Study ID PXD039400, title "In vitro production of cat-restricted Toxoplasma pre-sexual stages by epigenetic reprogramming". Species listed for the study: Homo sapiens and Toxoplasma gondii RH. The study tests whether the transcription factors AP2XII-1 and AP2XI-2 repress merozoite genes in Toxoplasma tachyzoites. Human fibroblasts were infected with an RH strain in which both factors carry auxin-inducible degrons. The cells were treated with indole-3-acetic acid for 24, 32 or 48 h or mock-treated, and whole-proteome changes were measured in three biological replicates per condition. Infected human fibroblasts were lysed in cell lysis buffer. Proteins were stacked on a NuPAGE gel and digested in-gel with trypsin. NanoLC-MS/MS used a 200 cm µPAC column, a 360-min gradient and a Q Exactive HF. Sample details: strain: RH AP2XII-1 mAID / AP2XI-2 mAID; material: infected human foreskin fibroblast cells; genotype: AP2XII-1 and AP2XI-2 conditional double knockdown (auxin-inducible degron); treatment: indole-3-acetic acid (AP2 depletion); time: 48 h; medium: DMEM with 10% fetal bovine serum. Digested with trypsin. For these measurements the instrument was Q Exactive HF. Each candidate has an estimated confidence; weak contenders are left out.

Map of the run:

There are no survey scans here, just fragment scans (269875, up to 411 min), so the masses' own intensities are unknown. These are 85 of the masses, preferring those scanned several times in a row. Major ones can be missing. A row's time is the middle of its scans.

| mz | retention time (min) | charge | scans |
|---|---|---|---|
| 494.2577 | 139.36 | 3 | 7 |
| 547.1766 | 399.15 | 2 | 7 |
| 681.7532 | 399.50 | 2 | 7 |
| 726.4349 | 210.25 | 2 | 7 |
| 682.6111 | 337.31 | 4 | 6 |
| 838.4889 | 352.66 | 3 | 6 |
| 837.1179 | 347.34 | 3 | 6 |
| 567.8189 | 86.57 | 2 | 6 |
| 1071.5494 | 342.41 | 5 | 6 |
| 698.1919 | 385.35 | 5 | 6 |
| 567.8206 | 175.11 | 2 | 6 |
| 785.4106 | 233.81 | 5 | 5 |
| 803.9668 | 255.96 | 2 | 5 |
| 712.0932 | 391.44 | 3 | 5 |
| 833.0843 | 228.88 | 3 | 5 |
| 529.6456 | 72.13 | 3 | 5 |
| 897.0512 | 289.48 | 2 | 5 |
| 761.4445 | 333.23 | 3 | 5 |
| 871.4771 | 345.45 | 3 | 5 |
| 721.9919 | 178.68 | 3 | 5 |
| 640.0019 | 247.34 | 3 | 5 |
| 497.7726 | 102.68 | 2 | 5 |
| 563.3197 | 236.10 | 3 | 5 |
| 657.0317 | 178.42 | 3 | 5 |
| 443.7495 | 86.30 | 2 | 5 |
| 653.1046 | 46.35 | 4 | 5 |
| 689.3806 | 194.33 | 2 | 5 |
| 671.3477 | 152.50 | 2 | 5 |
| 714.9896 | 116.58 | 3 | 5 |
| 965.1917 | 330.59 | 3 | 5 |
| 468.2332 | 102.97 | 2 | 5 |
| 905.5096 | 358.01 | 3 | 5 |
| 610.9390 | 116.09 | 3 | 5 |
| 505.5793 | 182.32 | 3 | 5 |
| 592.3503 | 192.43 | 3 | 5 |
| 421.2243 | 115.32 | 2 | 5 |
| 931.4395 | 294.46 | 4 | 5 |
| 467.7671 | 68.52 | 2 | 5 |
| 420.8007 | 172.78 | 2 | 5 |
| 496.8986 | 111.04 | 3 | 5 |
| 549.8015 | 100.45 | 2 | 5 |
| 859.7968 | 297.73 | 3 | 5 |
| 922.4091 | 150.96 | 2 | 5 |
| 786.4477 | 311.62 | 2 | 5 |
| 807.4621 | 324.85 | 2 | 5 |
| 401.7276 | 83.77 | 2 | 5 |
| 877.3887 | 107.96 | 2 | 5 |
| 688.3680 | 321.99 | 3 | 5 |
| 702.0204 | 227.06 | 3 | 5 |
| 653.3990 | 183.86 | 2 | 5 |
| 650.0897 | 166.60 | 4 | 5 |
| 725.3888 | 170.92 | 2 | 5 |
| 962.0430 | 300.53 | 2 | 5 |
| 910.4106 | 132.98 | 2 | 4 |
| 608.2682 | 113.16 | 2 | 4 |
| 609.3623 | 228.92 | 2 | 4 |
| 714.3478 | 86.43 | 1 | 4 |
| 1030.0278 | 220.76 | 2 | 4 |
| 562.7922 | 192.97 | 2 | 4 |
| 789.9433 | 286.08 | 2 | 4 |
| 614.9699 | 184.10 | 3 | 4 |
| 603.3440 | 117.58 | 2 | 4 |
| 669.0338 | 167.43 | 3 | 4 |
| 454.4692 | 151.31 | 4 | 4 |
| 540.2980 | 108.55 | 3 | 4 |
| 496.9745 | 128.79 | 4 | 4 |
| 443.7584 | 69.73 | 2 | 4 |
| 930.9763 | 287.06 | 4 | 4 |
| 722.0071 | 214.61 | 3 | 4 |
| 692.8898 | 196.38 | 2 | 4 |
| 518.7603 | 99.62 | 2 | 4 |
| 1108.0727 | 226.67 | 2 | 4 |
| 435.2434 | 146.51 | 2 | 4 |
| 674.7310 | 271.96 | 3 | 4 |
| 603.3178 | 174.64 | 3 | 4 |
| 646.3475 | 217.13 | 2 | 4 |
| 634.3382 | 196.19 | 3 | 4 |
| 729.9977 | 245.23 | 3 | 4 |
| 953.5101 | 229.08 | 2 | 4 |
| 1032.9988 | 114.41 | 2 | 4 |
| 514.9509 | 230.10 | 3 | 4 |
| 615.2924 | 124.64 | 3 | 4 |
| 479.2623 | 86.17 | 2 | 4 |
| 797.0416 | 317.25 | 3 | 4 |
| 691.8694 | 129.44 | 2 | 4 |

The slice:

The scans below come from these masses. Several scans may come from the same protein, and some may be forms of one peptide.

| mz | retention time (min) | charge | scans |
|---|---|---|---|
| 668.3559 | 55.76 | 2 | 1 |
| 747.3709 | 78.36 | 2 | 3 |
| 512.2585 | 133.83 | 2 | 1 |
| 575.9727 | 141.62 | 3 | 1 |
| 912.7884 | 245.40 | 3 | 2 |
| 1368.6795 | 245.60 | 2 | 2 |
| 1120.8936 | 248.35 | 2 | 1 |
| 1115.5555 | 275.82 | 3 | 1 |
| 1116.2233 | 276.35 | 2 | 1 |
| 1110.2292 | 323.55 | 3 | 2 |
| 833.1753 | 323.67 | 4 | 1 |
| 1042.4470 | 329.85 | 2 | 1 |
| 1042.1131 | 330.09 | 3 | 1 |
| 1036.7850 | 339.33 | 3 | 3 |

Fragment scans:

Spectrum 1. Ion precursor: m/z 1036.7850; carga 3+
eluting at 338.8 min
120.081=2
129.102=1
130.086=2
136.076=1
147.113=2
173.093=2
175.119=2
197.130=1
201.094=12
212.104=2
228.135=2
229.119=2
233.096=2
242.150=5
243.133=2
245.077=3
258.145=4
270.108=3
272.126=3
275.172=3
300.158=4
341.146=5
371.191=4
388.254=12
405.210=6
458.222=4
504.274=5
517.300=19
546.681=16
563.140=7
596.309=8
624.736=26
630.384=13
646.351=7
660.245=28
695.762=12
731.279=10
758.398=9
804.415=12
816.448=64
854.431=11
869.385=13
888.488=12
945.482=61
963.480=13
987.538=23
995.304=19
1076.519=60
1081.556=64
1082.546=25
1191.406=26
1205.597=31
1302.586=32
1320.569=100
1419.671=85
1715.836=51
Peak identities: 147.113 y1; 275.172 y2; 388.254 y3; 517.300 y4; 630.384 y5; 816.448 y7; 945.482 y8; 1076.519 y9; 1419.671 y12; 995.304 b9; 129.102 y1-H2O; 130.086 y1-NH3; 258.145 y2-NH3; 1302.586 y11-H2O; 173.093 a2; 197.130 internal-PV; 228.135 internal-VGA; 229.119 internal-EV; 233.096 internal-MT; 242.150 internal-LQ; 243.133 internal-EI; 245.077 internal-DE; 272.126 internal-AAE; 300.158 internal-AEV; 371.191 internal-ELQ
Proposed peptide: AEMTC(+57.02)DGDDPVGAAAEVVDEMEGEIELQK (highly likely)
Source protein: Putative chaperonin cpn60 (BN1205_090700, B6KFE8, Toxoplasma gondii)

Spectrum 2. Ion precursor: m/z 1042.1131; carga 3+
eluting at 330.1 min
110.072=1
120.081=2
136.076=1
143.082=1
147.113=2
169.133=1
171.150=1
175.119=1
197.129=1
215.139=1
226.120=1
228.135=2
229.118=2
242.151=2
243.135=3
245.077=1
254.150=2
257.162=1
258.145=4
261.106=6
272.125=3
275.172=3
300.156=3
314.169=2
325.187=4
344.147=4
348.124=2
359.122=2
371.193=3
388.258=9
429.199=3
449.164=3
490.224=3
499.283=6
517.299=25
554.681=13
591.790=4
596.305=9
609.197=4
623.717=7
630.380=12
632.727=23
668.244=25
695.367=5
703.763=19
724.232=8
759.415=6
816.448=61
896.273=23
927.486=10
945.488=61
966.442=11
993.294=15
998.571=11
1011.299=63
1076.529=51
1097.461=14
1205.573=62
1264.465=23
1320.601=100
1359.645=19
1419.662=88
Compared with scan 1, the neutral mass is about 15.98 Da heavier. The peaks in common include scan 1's y2, y3, y4, y5, y7, y8, y9 and y12. Moved by the same mass: scan 1's b9 to 1011.299.
Peak identities: 147.113 y1; 275.172 y2; 388.258 y3; 517.299 y4; 630.380 y5; 759.415 y6; 816.448 y7; 945.488 y8; 1076.529 y9; 1205.573 y10; 1320.601 y11; 1419.662 y12; 348.124 b3; 449.164 b4; 609.197 b5; 724.232 b6; 896.273 b8; 1011.299 b9; 1264.465 b12; 257.162 y2-H2O; 258.145 y2-NH3; 499.283 y4-H2O; 927.486 y8-H2O; 993.294 b9-H2O; 143.082 internal-AA; 169.133 internal-PV-CO; 197.129 internal-PV; 215.139 internal-EI-CO; 228.135 internal-VGA; 229.118 internal-EV; 242.151 internal-LQ; 243.135 internal-EI; 245.077 internal-DE; 254.150 internal-PVG; 272.125 internal-AAE; 300.156 internal-AEV; 314.169 internal-VVD; 325.187 internal-PVGA; 344.147 internal-VDE; 371.193 internal-ELQ; 429.199 internal-EGEI
Proposed peptide: AEM(+15.99)TC(+57.02)DGDDPVGAAAEVVDEMEGEIELQK (almost certain)
Source protein: Putative chaperonin cpn60 (BN1205_090700, B6KFE8, Toxoplasma gondii)

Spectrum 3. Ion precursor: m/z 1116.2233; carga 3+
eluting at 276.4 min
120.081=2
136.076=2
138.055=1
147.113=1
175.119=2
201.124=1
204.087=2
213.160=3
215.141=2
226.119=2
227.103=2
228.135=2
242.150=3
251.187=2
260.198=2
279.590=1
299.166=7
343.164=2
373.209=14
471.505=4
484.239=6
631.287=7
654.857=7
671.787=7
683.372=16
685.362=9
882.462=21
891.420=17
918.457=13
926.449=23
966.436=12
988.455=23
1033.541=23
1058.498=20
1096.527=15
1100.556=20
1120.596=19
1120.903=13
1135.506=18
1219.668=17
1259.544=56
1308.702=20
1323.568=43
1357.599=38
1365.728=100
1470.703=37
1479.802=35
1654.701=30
Peak identities: 147.113 y1; 373.209 y3; 631.287 y5; 988.455 y8; 1323.568 y11; 1654.701 y14; 213.160 b2; 1308.702 b13; 654.857 b13++; 1365.728 b14; 683.372 b14++; 484.239 y4-H2O; 1259.544 y11-CH4SO; 1120.596 b11-H2O; 1219.668 b12-H2O; 201.124 internal-IS; 215.141 internal-LT; 227.103 internal-EP; 228.135 internal-VAG; 242.150 internal-AGL
Proposed peptide: VIISAIEHSTSVAGLVLTTEGMM(+15.99)VEEEEPEK at M+2 (about even) or VIISAIEHSTSVAGLVLTTEGM(+15.99)MVEEEEPEK at M+2 (less likely)
The doubt is over which residue is modified.
Source protein: Putative chaperonin cpn60 (BN1205_090700, B6KFE8, Toxoplasma gondii)

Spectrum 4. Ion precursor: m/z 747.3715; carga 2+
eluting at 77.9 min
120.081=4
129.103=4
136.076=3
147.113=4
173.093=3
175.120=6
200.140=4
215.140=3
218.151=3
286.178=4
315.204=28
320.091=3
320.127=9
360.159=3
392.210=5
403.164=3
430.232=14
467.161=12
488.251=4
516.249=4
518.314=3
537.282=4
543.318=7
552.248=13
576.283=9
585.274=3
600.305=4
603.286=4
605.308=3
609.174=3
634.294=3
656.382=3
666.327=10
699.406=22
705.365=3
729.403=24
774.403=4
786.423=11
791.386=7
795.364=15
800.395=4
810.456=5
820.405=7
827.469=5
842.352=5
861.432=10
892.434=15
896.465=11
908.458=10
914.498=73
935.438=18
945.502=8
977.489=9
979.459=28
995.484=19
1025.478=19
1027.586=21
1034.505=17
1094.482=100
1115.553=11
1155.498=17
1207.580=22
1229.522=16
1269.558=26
Peak identities: 147.113 y1; 218.151 y2; 315.204 y3; 430.232 y4; 543.318 y5; 699.406 y7; 827.469 y8; 914.498 y9; 1027.586 y10; 320.127 b3; 467.161 b4; 129.103 y1-H2O; 200.140 y2-H2O; 403.164 b4-CH4SO; 516.249 b5-CH4SO; 320.091 internal-GDM(+15.99); 120.081 Imm-F
Proposed peptide: FGDM(+15.99)ISQGVIDPAK (almost certain)
Source protein: Putative chaperonin cpn60 (BN1205_090700, B6KFE8, Toxoplasma gondii)

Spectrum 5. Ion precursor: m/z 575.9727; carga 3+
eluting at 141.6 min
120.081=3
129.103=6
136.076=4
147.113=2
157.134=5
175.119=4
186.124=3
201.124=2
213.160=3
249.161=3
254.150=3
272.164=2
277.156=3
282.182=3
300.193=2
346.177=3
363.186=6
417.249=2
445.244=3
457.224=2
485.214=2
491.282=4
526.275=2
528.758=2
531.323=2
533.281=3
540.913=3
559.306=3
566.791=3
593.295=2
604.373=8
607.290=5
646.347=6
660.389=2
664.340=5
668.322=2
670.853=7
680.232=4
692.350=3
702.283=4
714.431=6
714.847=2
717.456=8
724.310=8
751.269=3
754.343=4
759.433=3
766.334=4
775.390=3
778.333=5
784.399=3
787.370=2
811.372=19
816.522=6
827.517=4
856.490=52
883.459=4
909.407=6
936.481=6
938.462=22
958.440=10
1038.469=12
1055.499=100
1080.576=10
Peak identities: 147.113 y1; 607.290 y5; 754.343 y6; 811.372 y7; 958.440 y8; 1055.499 y9; 714.847 y13++; 129.103 y1-H2O; 201.124 y2-NH3; 1038.469 y9-NH3; 157.134 a2; 724.310 internal-PFGFGW(+31.99); 120.081 Imm-F
Proposed peptide: AILTSGKPFGFGW(+31.99)NAK (less likely)
Source protein: Putative chaperonin cpn60 (BN1205_090700, B6KFE8, Toxoplasma gondii), if the peptide is right

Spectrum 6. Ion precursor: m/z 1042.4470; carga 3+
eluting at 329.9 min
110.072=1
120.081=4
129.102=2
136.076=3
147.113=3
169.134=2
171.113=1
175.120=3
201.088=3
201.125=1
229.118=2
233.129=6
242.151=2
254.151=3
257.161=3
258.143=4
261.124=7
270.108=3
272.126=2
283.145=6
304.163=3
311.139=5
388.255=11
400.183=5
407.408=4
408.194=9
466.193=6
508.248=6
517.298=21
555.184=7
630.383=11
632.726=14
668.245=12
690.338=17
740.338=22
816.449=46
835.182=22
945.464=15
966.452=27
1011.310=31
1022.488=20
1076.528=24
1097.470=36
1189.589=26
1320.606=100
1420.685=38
Peak identities: 147.113 y1; 388.255 y3; 517.298 y4; 630.383 y5; 816.449 y7; 1076.528 y9; 1320.606 y11; 201.088 b2; 1011.310 b9; 129.102 y1-H2O; 257.161 y2-H2O; 258.143 y2-NH3; 201.125 internal-EV-CO; 229.118 internal-EV; 242.151 internal-LQ; 254.151 internal-PVG; 272.126 internal-AAE
Proposed peptide: AEM(+15.99)TC(+57.02)DGDDPVGAAAEVVDEMEGEIELQK at M+1 (highly likely)
Source protein: Putative chaperonin cpn60 (BN1205_090700, B6KFE8, Toxoplasma gondii)

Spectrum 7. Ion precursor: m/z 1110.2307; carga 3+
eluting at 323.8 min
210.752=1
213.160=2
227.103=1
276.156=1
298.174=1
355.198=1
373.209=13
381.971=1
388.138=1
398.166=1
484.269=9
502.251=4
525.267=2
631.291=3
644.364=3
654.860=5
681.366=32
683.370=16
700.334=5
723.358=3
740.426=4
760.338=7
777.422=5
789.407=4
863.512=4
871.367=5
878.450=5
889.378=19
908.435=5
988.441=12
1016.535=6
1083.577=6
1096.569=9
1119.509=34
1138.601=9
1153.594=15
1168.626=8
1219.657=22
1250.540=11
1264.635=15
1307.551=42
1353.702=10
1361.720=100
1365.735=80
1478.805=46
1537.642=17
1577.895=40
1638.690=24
Peak identities: 276.156 y2; 373.209 y3; 502.251 y4; 631.291 y5; 760.338 y6; 889.378 y7; 988.441 y8; 1250.540 y10; 1307.551 y11; 1537.642 y13; 1638.690 y14; 213.160 b2; 863.512 b8; 1138.601 b11; 654.860 b13++; 1365.735 b14; 683.370 b14++; 1478.805 b15; 1577.895 b16; 355.198 y3-H2O; 871.367 y7-H2O; 1219.657 b12-H2O; 1096.569 b22-H2O++; 227.103 internal-EP; 388.138 internal-EEE
Proposed peptide: VIISAIEHSTSVAGLVLTTEGMMVEEEEPEK (almost certain)
Source protein: Putative chaperonin cpn60 (BN1205_090700, B6KFE8, Toxoplasma gondii)

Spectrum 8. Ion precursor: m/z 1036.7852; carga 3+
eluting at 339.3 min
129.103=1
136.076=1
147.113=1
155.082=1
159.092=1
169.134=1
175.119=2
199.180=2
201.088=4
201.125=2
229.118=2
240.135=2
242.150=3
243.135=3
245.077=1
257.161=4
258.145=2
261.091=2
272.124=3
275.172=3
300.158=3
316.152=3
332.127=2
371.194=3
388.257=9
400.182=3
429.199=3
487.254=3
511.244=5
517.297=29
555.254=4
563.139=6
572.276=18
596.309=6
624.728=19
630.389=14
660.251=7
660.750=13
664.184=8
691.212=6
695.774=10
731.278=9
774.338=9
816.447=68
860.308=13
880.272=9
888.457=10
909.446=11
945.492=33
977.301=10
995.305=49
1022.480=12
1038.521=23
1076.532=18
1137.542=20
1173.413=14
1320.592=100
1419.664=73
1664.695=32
The same precursor as scan 1. Recurring here: that scan's y2, y3, y4, y5, y7, y8, y9 and y12.
Peak identities: 147.113 y1; 275.172 y2; 388.257 y3; 517.297 y4; 630.389 y5; 816.447 y7; 945.492 y8; 1076.532 y9; 1320.592 y11; 1419.664 y12; 201.088 b2; 332.127 b3; 880.272 b8; 995.305 b9; 129.103 y1-H2O; 257.161 y2-H2O; 258.145 y2-NH3; 977.301 b9-H2O; 1173.413 b11-H2O; 201.125 internal-EV-CO; 229.118 internal-EV; 242.150 internal-LQ; 243.135 internal-EI; 245.077 internal-DE; 261.091 internal-EM; 272.124 internal-AAE; 300.158 internal-AEV; 371.194 internal-ELQ; 429.199 internal-EGEI
Proposed peptide: AEMTC(+57.02)DGDDPVGAAAEVVDEMEGEIELQK (almost certain)
Source protein: Putative chaperonin cpn60 (BN1205_090700, B6KFE8, Toxoplasma gondii)

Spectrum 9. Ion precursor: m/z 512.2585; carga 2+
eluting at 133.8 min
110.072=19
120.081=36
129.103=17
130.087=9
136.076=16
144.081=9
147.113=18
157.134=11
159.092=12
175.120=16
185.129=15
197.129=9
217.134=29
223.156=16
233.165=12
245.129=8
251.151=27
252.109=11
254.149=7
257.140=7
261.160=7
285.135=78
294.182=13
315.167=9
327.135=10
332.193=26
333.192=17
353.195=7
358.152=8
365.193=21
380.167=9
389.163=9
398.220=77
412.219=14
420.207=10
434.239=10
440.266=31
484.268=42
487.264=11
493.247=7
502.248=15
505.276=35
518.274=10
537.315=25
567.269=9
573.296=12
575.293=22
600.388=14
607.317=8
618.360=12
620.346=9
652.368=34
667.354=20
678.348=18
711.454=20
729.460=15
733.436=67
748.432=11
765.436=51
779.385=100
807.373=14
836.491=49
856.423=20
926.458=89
Peak identities: 147.113 y1; 332.193 y3; 518.274 y4; 575.293 y5; 779.385 y7; 926.458 y8; 245.129 b2; 129.103 y1-H2O; 130.087 y1-NH3; 315.167 y3-NH3; 217.134 a2; 358.152 internal-GWN; 120.081 Imm-F; 159.092 Imm-W
Proposed peptide: PFGFGWNAK (almost certain)
Source protein: Putative chaperonin cpn60 (BN1205_090700, B6KFE8, Toxoplasma gondii)

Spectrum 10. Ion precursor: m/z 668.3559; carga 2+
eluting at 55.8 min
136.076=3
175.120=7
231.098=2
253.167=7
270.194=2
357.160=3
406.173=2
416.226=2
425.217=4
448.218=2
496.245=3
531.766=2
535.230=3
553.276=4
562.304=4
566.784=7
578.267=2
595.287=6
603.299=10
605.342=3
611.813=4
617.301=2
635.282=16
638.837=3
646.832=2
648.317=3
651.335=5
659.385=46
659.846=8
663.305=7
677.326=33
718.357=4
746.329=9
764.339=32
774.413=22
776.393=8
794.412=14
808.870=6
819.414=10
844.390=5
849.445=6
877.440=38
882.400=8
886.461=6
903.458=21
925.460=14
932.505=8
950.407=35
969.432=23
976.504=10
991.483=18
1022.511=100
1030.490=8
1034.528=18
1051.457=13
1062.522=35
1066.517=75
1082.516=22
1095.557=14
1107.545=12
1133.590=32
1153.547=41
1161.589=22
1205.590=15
Peak identities: 175.120 y1; 659.385 y6; 774.413 y7; 903.458 y8; 1066.517 y9; 611.813 y10++; 270.194 b2; 562.304 b4; 677.326 b5; 877.440 b7; 991.483 b8; 496.245 b8++; 1062.522 b9; 531.766 b9++; 1161.589 b10; 1205.590 y10-NH3; 603.299 y10-NH3++; 253.167 b2-NH3; 416.226 b3-NH3; 849.445 a7; 1034.528 a9; 1133.590 a10; 659.846 precursor-NH3++; 136.076 Imm-Y
Proposed peptide: LRYEDSINAVR (almost certain)
Source protein: Putative chaperonin cpn60 (BN1205_090700, B6KFE8, Toxoplasma gondii)

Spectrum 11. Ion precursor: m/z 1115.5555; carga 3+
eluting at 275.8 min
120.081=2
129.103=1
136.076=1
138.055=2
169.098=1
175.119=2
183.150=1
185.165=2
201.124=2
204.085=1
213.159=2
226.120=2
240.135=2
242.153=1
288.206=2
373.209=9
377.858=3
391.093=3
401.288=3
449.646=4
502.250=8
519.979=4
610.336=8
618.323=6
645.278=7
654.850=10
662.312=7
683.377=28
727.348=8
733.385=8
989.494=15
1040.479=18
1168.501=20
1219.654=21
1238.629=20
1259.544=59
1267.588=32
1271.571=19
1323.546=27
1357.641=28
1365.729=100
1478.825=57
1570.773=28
Peak identities: 373.209 y3; 502.250 y4; 1323.546 y11; 213.159 b2; 654.850 b13++; 1365.729 b14; 683.377 b14++; 1478.825 b15; 129.103 y1-H2O; 1259.544 y11-CH4SO; 1219.654 b12-H2O; 610.336 b12-H2O++; 185.165 a2; 201.124 internal-IS
Proposed peptide: VIISAIEHSTSVAGLVLTTEGMM(+15.99)VEEEEPEK (less likely) or VIISAIEHSTSVAGLVLTTEGM(+15.99)MVEEEEPEK (less likely)
The doubt is over which residue is modified.
Source protein: Putative chaperonin cpn60 (BN1205_090700, B6KFE8, Toxoplasma gondii), if the peptide is right

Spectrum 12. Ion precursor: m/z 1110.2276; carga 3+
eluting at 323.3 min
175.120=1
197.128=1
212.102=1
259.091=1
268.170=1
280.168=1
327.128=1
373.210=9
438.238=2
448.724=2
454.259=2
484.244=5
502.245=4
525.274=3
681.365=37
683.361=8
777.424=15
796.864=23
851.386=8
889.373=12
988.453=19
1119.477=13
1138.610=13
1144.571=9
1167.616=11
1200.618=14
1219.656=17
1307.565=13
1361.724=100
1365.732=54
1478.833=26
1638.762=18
The same precursor as scan 7. Shared peaks include that scan's b14, b14++, b15, y3, y4, y7, y8 and y11.
Peak identities: 373.210 y3; 502.245 y4; 889.373 y7; 988.453 y8; 1119.477 y9; 1307.565 y11; 1138.610 b11; 1365.732 b14; 683.361 b14++; 1478.833 b15; 484.244 y4-H2O; 1219.656 b12-H2O; 259.091 internal-EE
Proposed peptide: VIISAIEHSTSVAGLVLTTEGMMVEEEEPEK (highly likely)
Source protein: Putative chaperonin cpn60 (BN1205_090700, B6KFE8, Toxoplasma gondii)

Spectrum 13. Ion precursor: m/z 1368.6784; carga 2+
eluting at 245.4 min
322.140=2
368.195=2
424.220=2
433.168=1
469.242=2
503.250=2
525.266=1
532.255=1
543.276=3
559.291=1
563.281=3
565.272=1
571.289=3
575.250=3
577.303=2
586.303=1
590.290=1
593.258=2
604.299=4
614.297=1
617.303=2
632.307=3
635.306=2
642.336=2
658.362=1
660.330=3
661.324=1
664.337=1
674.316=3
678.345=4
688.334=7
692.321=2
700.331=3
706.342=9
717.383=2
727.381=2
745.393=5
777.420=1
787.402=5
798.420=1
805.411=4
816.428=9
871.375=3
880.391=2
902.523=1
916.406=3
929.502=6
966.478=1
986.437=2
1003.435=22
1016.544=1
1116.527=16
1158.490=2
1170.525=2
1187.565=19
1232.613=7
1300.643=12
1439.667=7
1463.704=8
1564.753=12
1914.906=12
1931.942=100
Peak identities: 424.220 y3; 571.289 y4; 700.331 y5; 916.406 y7; 1003.435 y8; 1116.527 y9; 1187.565 y10; 1300.643 y11; 1463.704 y12; 1564.753 y13; 1931.942 y18; 966.478 y18++; 543.276 b6; 706.342 b7; 805.411 b8; 1170.525 y10-NH3; 1914.906 y18-NH3; 525.266 b6-H2O; 688.334 b7-H2O; 787.402 b8-H2O; 678.345 a7; 777.420 a8; 322.140 internal-TGY; 368.195 internal-PGGGV; 469.242 internal-PGGGVT
Proposed peptide: AALETGYVPGGGVTYLALSTDEFYNK (almost certain)
Source protein: Putative chaperonin cpn60 (BN1205_090700, B6KFE8, Toxoplasma gondii)

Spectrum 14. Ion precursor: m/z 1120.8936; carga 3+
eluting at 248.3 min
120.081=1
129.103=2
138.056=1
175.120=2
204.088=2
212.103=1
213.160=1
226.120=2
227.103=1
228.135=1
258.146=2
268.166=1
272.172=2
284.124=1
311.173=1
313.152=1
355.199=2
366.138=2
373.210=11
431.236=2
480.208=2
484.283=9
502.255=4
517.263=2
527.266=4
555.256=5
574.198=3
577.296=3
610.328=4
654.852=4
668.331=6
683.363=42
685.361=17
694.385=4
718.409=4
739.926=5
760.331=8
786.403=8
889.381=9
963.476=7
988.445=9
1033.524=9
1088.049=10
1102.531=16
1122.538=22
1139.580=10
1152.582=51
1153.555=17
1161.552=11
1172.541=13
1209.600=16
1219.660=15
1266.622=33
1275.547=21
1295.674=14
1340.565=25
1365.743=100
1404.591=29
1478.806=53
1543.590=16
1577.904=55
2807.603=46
Against scan 7, this peptide measures about 31.99 Da heavier. Shared peaks include that scan's b14++, b15, b16, y3, y4, y6, y7 and y8.
Peak identities: 373.210 y3; 502.255 y4; 760.331 y6; 889.381 y7; 988.445 y8; 213.160 b2; 654.852 b13++; 1365.743 b14; 683.363 b14++; 1478.806 b15; 739.926 b15++; 1577.904 b16; 129.103 y1-H2O; 258.146 y2-H2O; 355.199 y3-H2O; 1275.547 y11-CH4SO; 1404.591 y12-CH4SO; 1219.660 b12-H2O; 610.328 b12-H2O++; 227.103 internal-EP; 228.135 internal-VAG
Proposed peptide: VIISAIEHSTSVAGLVLTTEGM(+15.99)M(+15.99)VEEEEPEK (highly likely)
Source protein: Putative chaperonin cpn60 (BN1205_090700, B6KFE8, Toxoplasma gondii)

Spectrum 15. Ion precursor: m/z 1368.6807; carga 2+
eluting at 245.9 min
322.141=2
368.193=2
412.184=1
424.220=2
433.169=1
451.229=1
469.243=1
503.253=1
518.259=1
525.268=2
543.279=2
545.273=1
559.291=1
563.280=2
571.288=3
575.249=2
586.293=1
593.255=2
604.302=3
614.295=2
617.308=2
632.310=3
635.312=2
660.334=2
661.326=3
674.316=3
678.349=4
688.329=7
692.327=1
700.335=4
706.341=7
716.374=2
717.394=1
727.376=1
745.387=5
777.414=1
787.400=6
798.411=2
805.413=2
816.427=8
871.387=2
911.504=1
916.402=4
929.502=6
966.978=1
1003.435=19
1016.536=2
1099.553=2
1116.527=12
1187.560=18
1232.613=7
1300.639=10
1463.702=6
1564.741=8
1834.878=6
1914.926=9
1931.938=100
The same precursor as scan 13. Shared peaks include scan 13's y7, y8, y9, y10, y11, y12, y13 and y18.
Peak identities: 424.220 y3; 571.288 y4; 700.335 y5; 916.402 y7; 1003.435 y8; 1116.527 y9; 1187.560 y10; 1300.639 y11; 1463.702 y12; 1564.741 y13; 1834.878 y17; 1931.938 y18; 543.279 b6; 706.341 b7; 805.413 b8; 1914.926 y18-NH3; 525.268 b6-H2O; 688.329 b7-H2O; 787.400 b8-H2O; 678.349 a7; 777.414 a8; 322.141 internal-TGY; 368.193 internal-PGGGV; 469.243 internal-PGGGVT
Proposed peptide: AALETGYVPGGGVTYLALSTDEFYNK (almost certain)
Source protein: Putative chaperonin cpn60 (BN1205_090700, B6KFE8, Toxoplasma gondii)

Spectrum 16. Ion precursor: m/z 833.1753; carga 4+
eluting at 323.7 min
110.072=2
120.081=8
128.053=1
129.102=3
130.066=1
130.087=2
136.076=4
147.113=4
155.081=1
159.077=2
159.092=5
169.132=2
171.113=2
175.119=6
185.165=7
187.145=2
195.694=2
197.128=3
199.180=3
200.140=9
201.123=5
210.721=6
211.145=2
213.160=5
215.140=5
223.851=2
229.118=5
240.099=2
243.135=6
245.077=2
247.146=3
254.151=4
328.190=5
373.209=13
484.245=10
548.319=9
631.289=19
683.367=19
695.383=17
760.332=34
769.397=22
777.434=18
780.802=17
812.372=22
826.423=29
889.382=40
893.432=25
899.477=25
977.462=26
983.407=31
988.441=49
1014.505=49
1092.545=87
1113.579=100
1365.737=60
Peak identities: 147.113 y1; 373.209 y3; 631.289 y5; 760.332 y6; 889.382 y7; 988.441 y8; 213.160 b2; 1365.737 b14; 683.367 b14++; 129.102 y1-H2O; 130.087 y1-NH3; 130.066 y2-NH3++; 484.245 y4-H2O; 185.165 a2; 110.072 Imm-H
Proposed peptide: VIISAIEHSTSVAGLVLTTEGMMVEEEEPEK at M+1 (highly likely)
Source protein: Putative chaperonin cpn60 (BN1205_090700, B6KFE8, Toxoplasma gondii)

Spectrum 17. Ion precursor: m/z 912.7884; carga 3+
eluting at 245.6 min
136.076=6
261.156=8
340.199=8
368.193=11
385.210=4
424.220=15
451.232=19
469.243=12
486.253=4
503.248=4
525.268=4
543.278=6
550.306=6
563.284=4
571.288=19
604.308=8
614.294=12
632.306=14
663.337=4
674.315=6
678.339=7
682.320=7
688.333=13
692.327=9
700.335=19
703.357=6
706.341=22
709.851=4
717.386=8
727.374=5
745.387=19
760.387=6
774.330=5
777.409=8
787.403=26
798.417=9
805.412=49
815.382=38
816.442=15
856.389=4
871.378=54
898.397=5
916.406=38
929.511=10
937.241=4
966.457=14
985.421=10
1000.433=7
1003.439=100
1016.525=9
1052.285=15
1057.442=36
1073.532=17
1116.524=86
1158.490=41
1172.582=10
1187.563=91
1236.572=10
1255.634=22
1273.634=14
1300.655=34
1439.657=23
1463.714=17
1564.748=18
Same neutral mass as scan 13, at another charge and at about the same time. The peaks in common include that scan's y5, y7, y8, y9, y10, y11, y12 and y13.
Peak identities: 261.156 y2; 424.220 y3; 571.288 y4; 700.335 y5; 916.406 y7; 1003.439 y8; 1116.524 y9; 1187.563 y10; 1300.655 y11; 1463.714 y12; 1564.748 y13; 385.210 b4; 486.253 b5; 543.278 b6; 706.341 b7; 805.412 b8; 1073.532 b12; 1172.582 b13; 1273.634 b14; 682.320 y5-H2O; 898.397 y7-H2O; 985.421 y8-H2O; 525.268 b6-H2O; 688.333 b7-H2O; 787.403 b8-H2O; 1255.634 b14-H2O; 368.193 internal-PGGGV; 469.243 internal-PGGGVT; 136.076 Imm-Y
Proposed peptide: AALETGYVPGGGVTYLALSTDEFYNK (almost certain)
Source protein: Putative chaperonin cpn60 (BN1205_090700, B6KFE8, Toxoplasma gondii)

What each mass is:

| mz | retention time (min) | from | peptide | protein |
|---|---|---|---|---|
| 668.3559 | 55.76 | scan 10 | LRYEDSINAVR | Putative chaperonin cpn60 (B6KFE8) |
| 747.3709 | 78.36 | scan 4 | FGDM(+15.99)ISQGVIDPAK | Putative chaperonin cpn60 (B6KFE8) |
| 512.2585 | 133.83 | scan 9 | PFGFGWNAK | Putative chaperonin cpn60 (B6KFE8) |
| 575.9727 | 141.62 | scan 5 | AILTSGKPFGFGW(+31.99)NAK (only a guess) | Putative chaperonin cpn60 (B6KFE8), if the peptide is right |
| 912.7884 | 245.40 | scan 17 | AALETGYVPGGGVTYLALSTDEFYNK | Putative chaperonin cpn60 (B6KFE8) |
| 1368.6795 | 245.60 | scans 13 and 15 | AALETGYVPGGGVTYLALSTDEFYNK | Putative chaperonin cpn60 (B6KFE8) |
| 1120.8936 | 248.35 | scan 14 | VIISAIEHSTSVAGLVLTTEGM(+15.99)M(+15.99)VEEEEPEK | Putative chaperonin cpn60 (B6KFE8) |
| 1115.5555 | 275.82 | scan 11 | VIISAIEHSTSVAGLVLTTEGMM(+15.99)VEEEEPEK (only a guess) | Putative chaperonin cpn60 (B6KFE8), if the peptide is right |
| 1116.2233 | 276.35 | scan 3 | VIISAIEHSTSVAGLVLTTEGMM(+15.99)VEEEEPEK at M+2 (site uncertain) | Putative chaperonin cpn60 (B6KFE8) |
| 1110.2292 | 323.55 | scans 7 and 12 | VIISAIEHSTSVAGLVLTTEGMMVEEEEPEK | Putative chaperonin cpn60 (B6KFE8) |
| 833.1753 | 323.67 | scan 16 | VIISAIEHSTSVAGLVLTTEGMMVEEEEPEK at M+1 | Putative chaperonin cpn60 (B6KFE8) |
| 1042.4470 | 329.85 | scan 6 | AEM(+15.99)TC(+57.02)DGDDPVGAAAEVVDEMEGEIELQK at M+1 | Putative chaperonin cpn60 (B6KFE8) |
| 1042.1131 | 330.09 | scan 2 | AEM(+15.99)TC(+57.02)DGDDPVGAAAEVVDEMEGEIELQK | Putative chaperonin cpn60 (B6KFE8) |
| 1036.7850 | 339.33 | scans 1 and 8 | AEMTC(+57.02)DGDDPVGAAAEVVDEMEGEIELQK | Putative chaperonin cpn60 (B6KFE8) |

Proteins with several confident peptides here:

- Scans 1, 2, 3, 4, 6, 7, 8, 9, 10, 12, 13, 14, 15, 16 and 17: 6 peptides of Putative chaperonin cpn60 (BN1205_090700, B6KFE8, Toxoplasma gondii). These scans cover residues 487-523, 534-562, 600-608 and 612-656 of its 667 residues. Scans 5 and 11 may belong here too.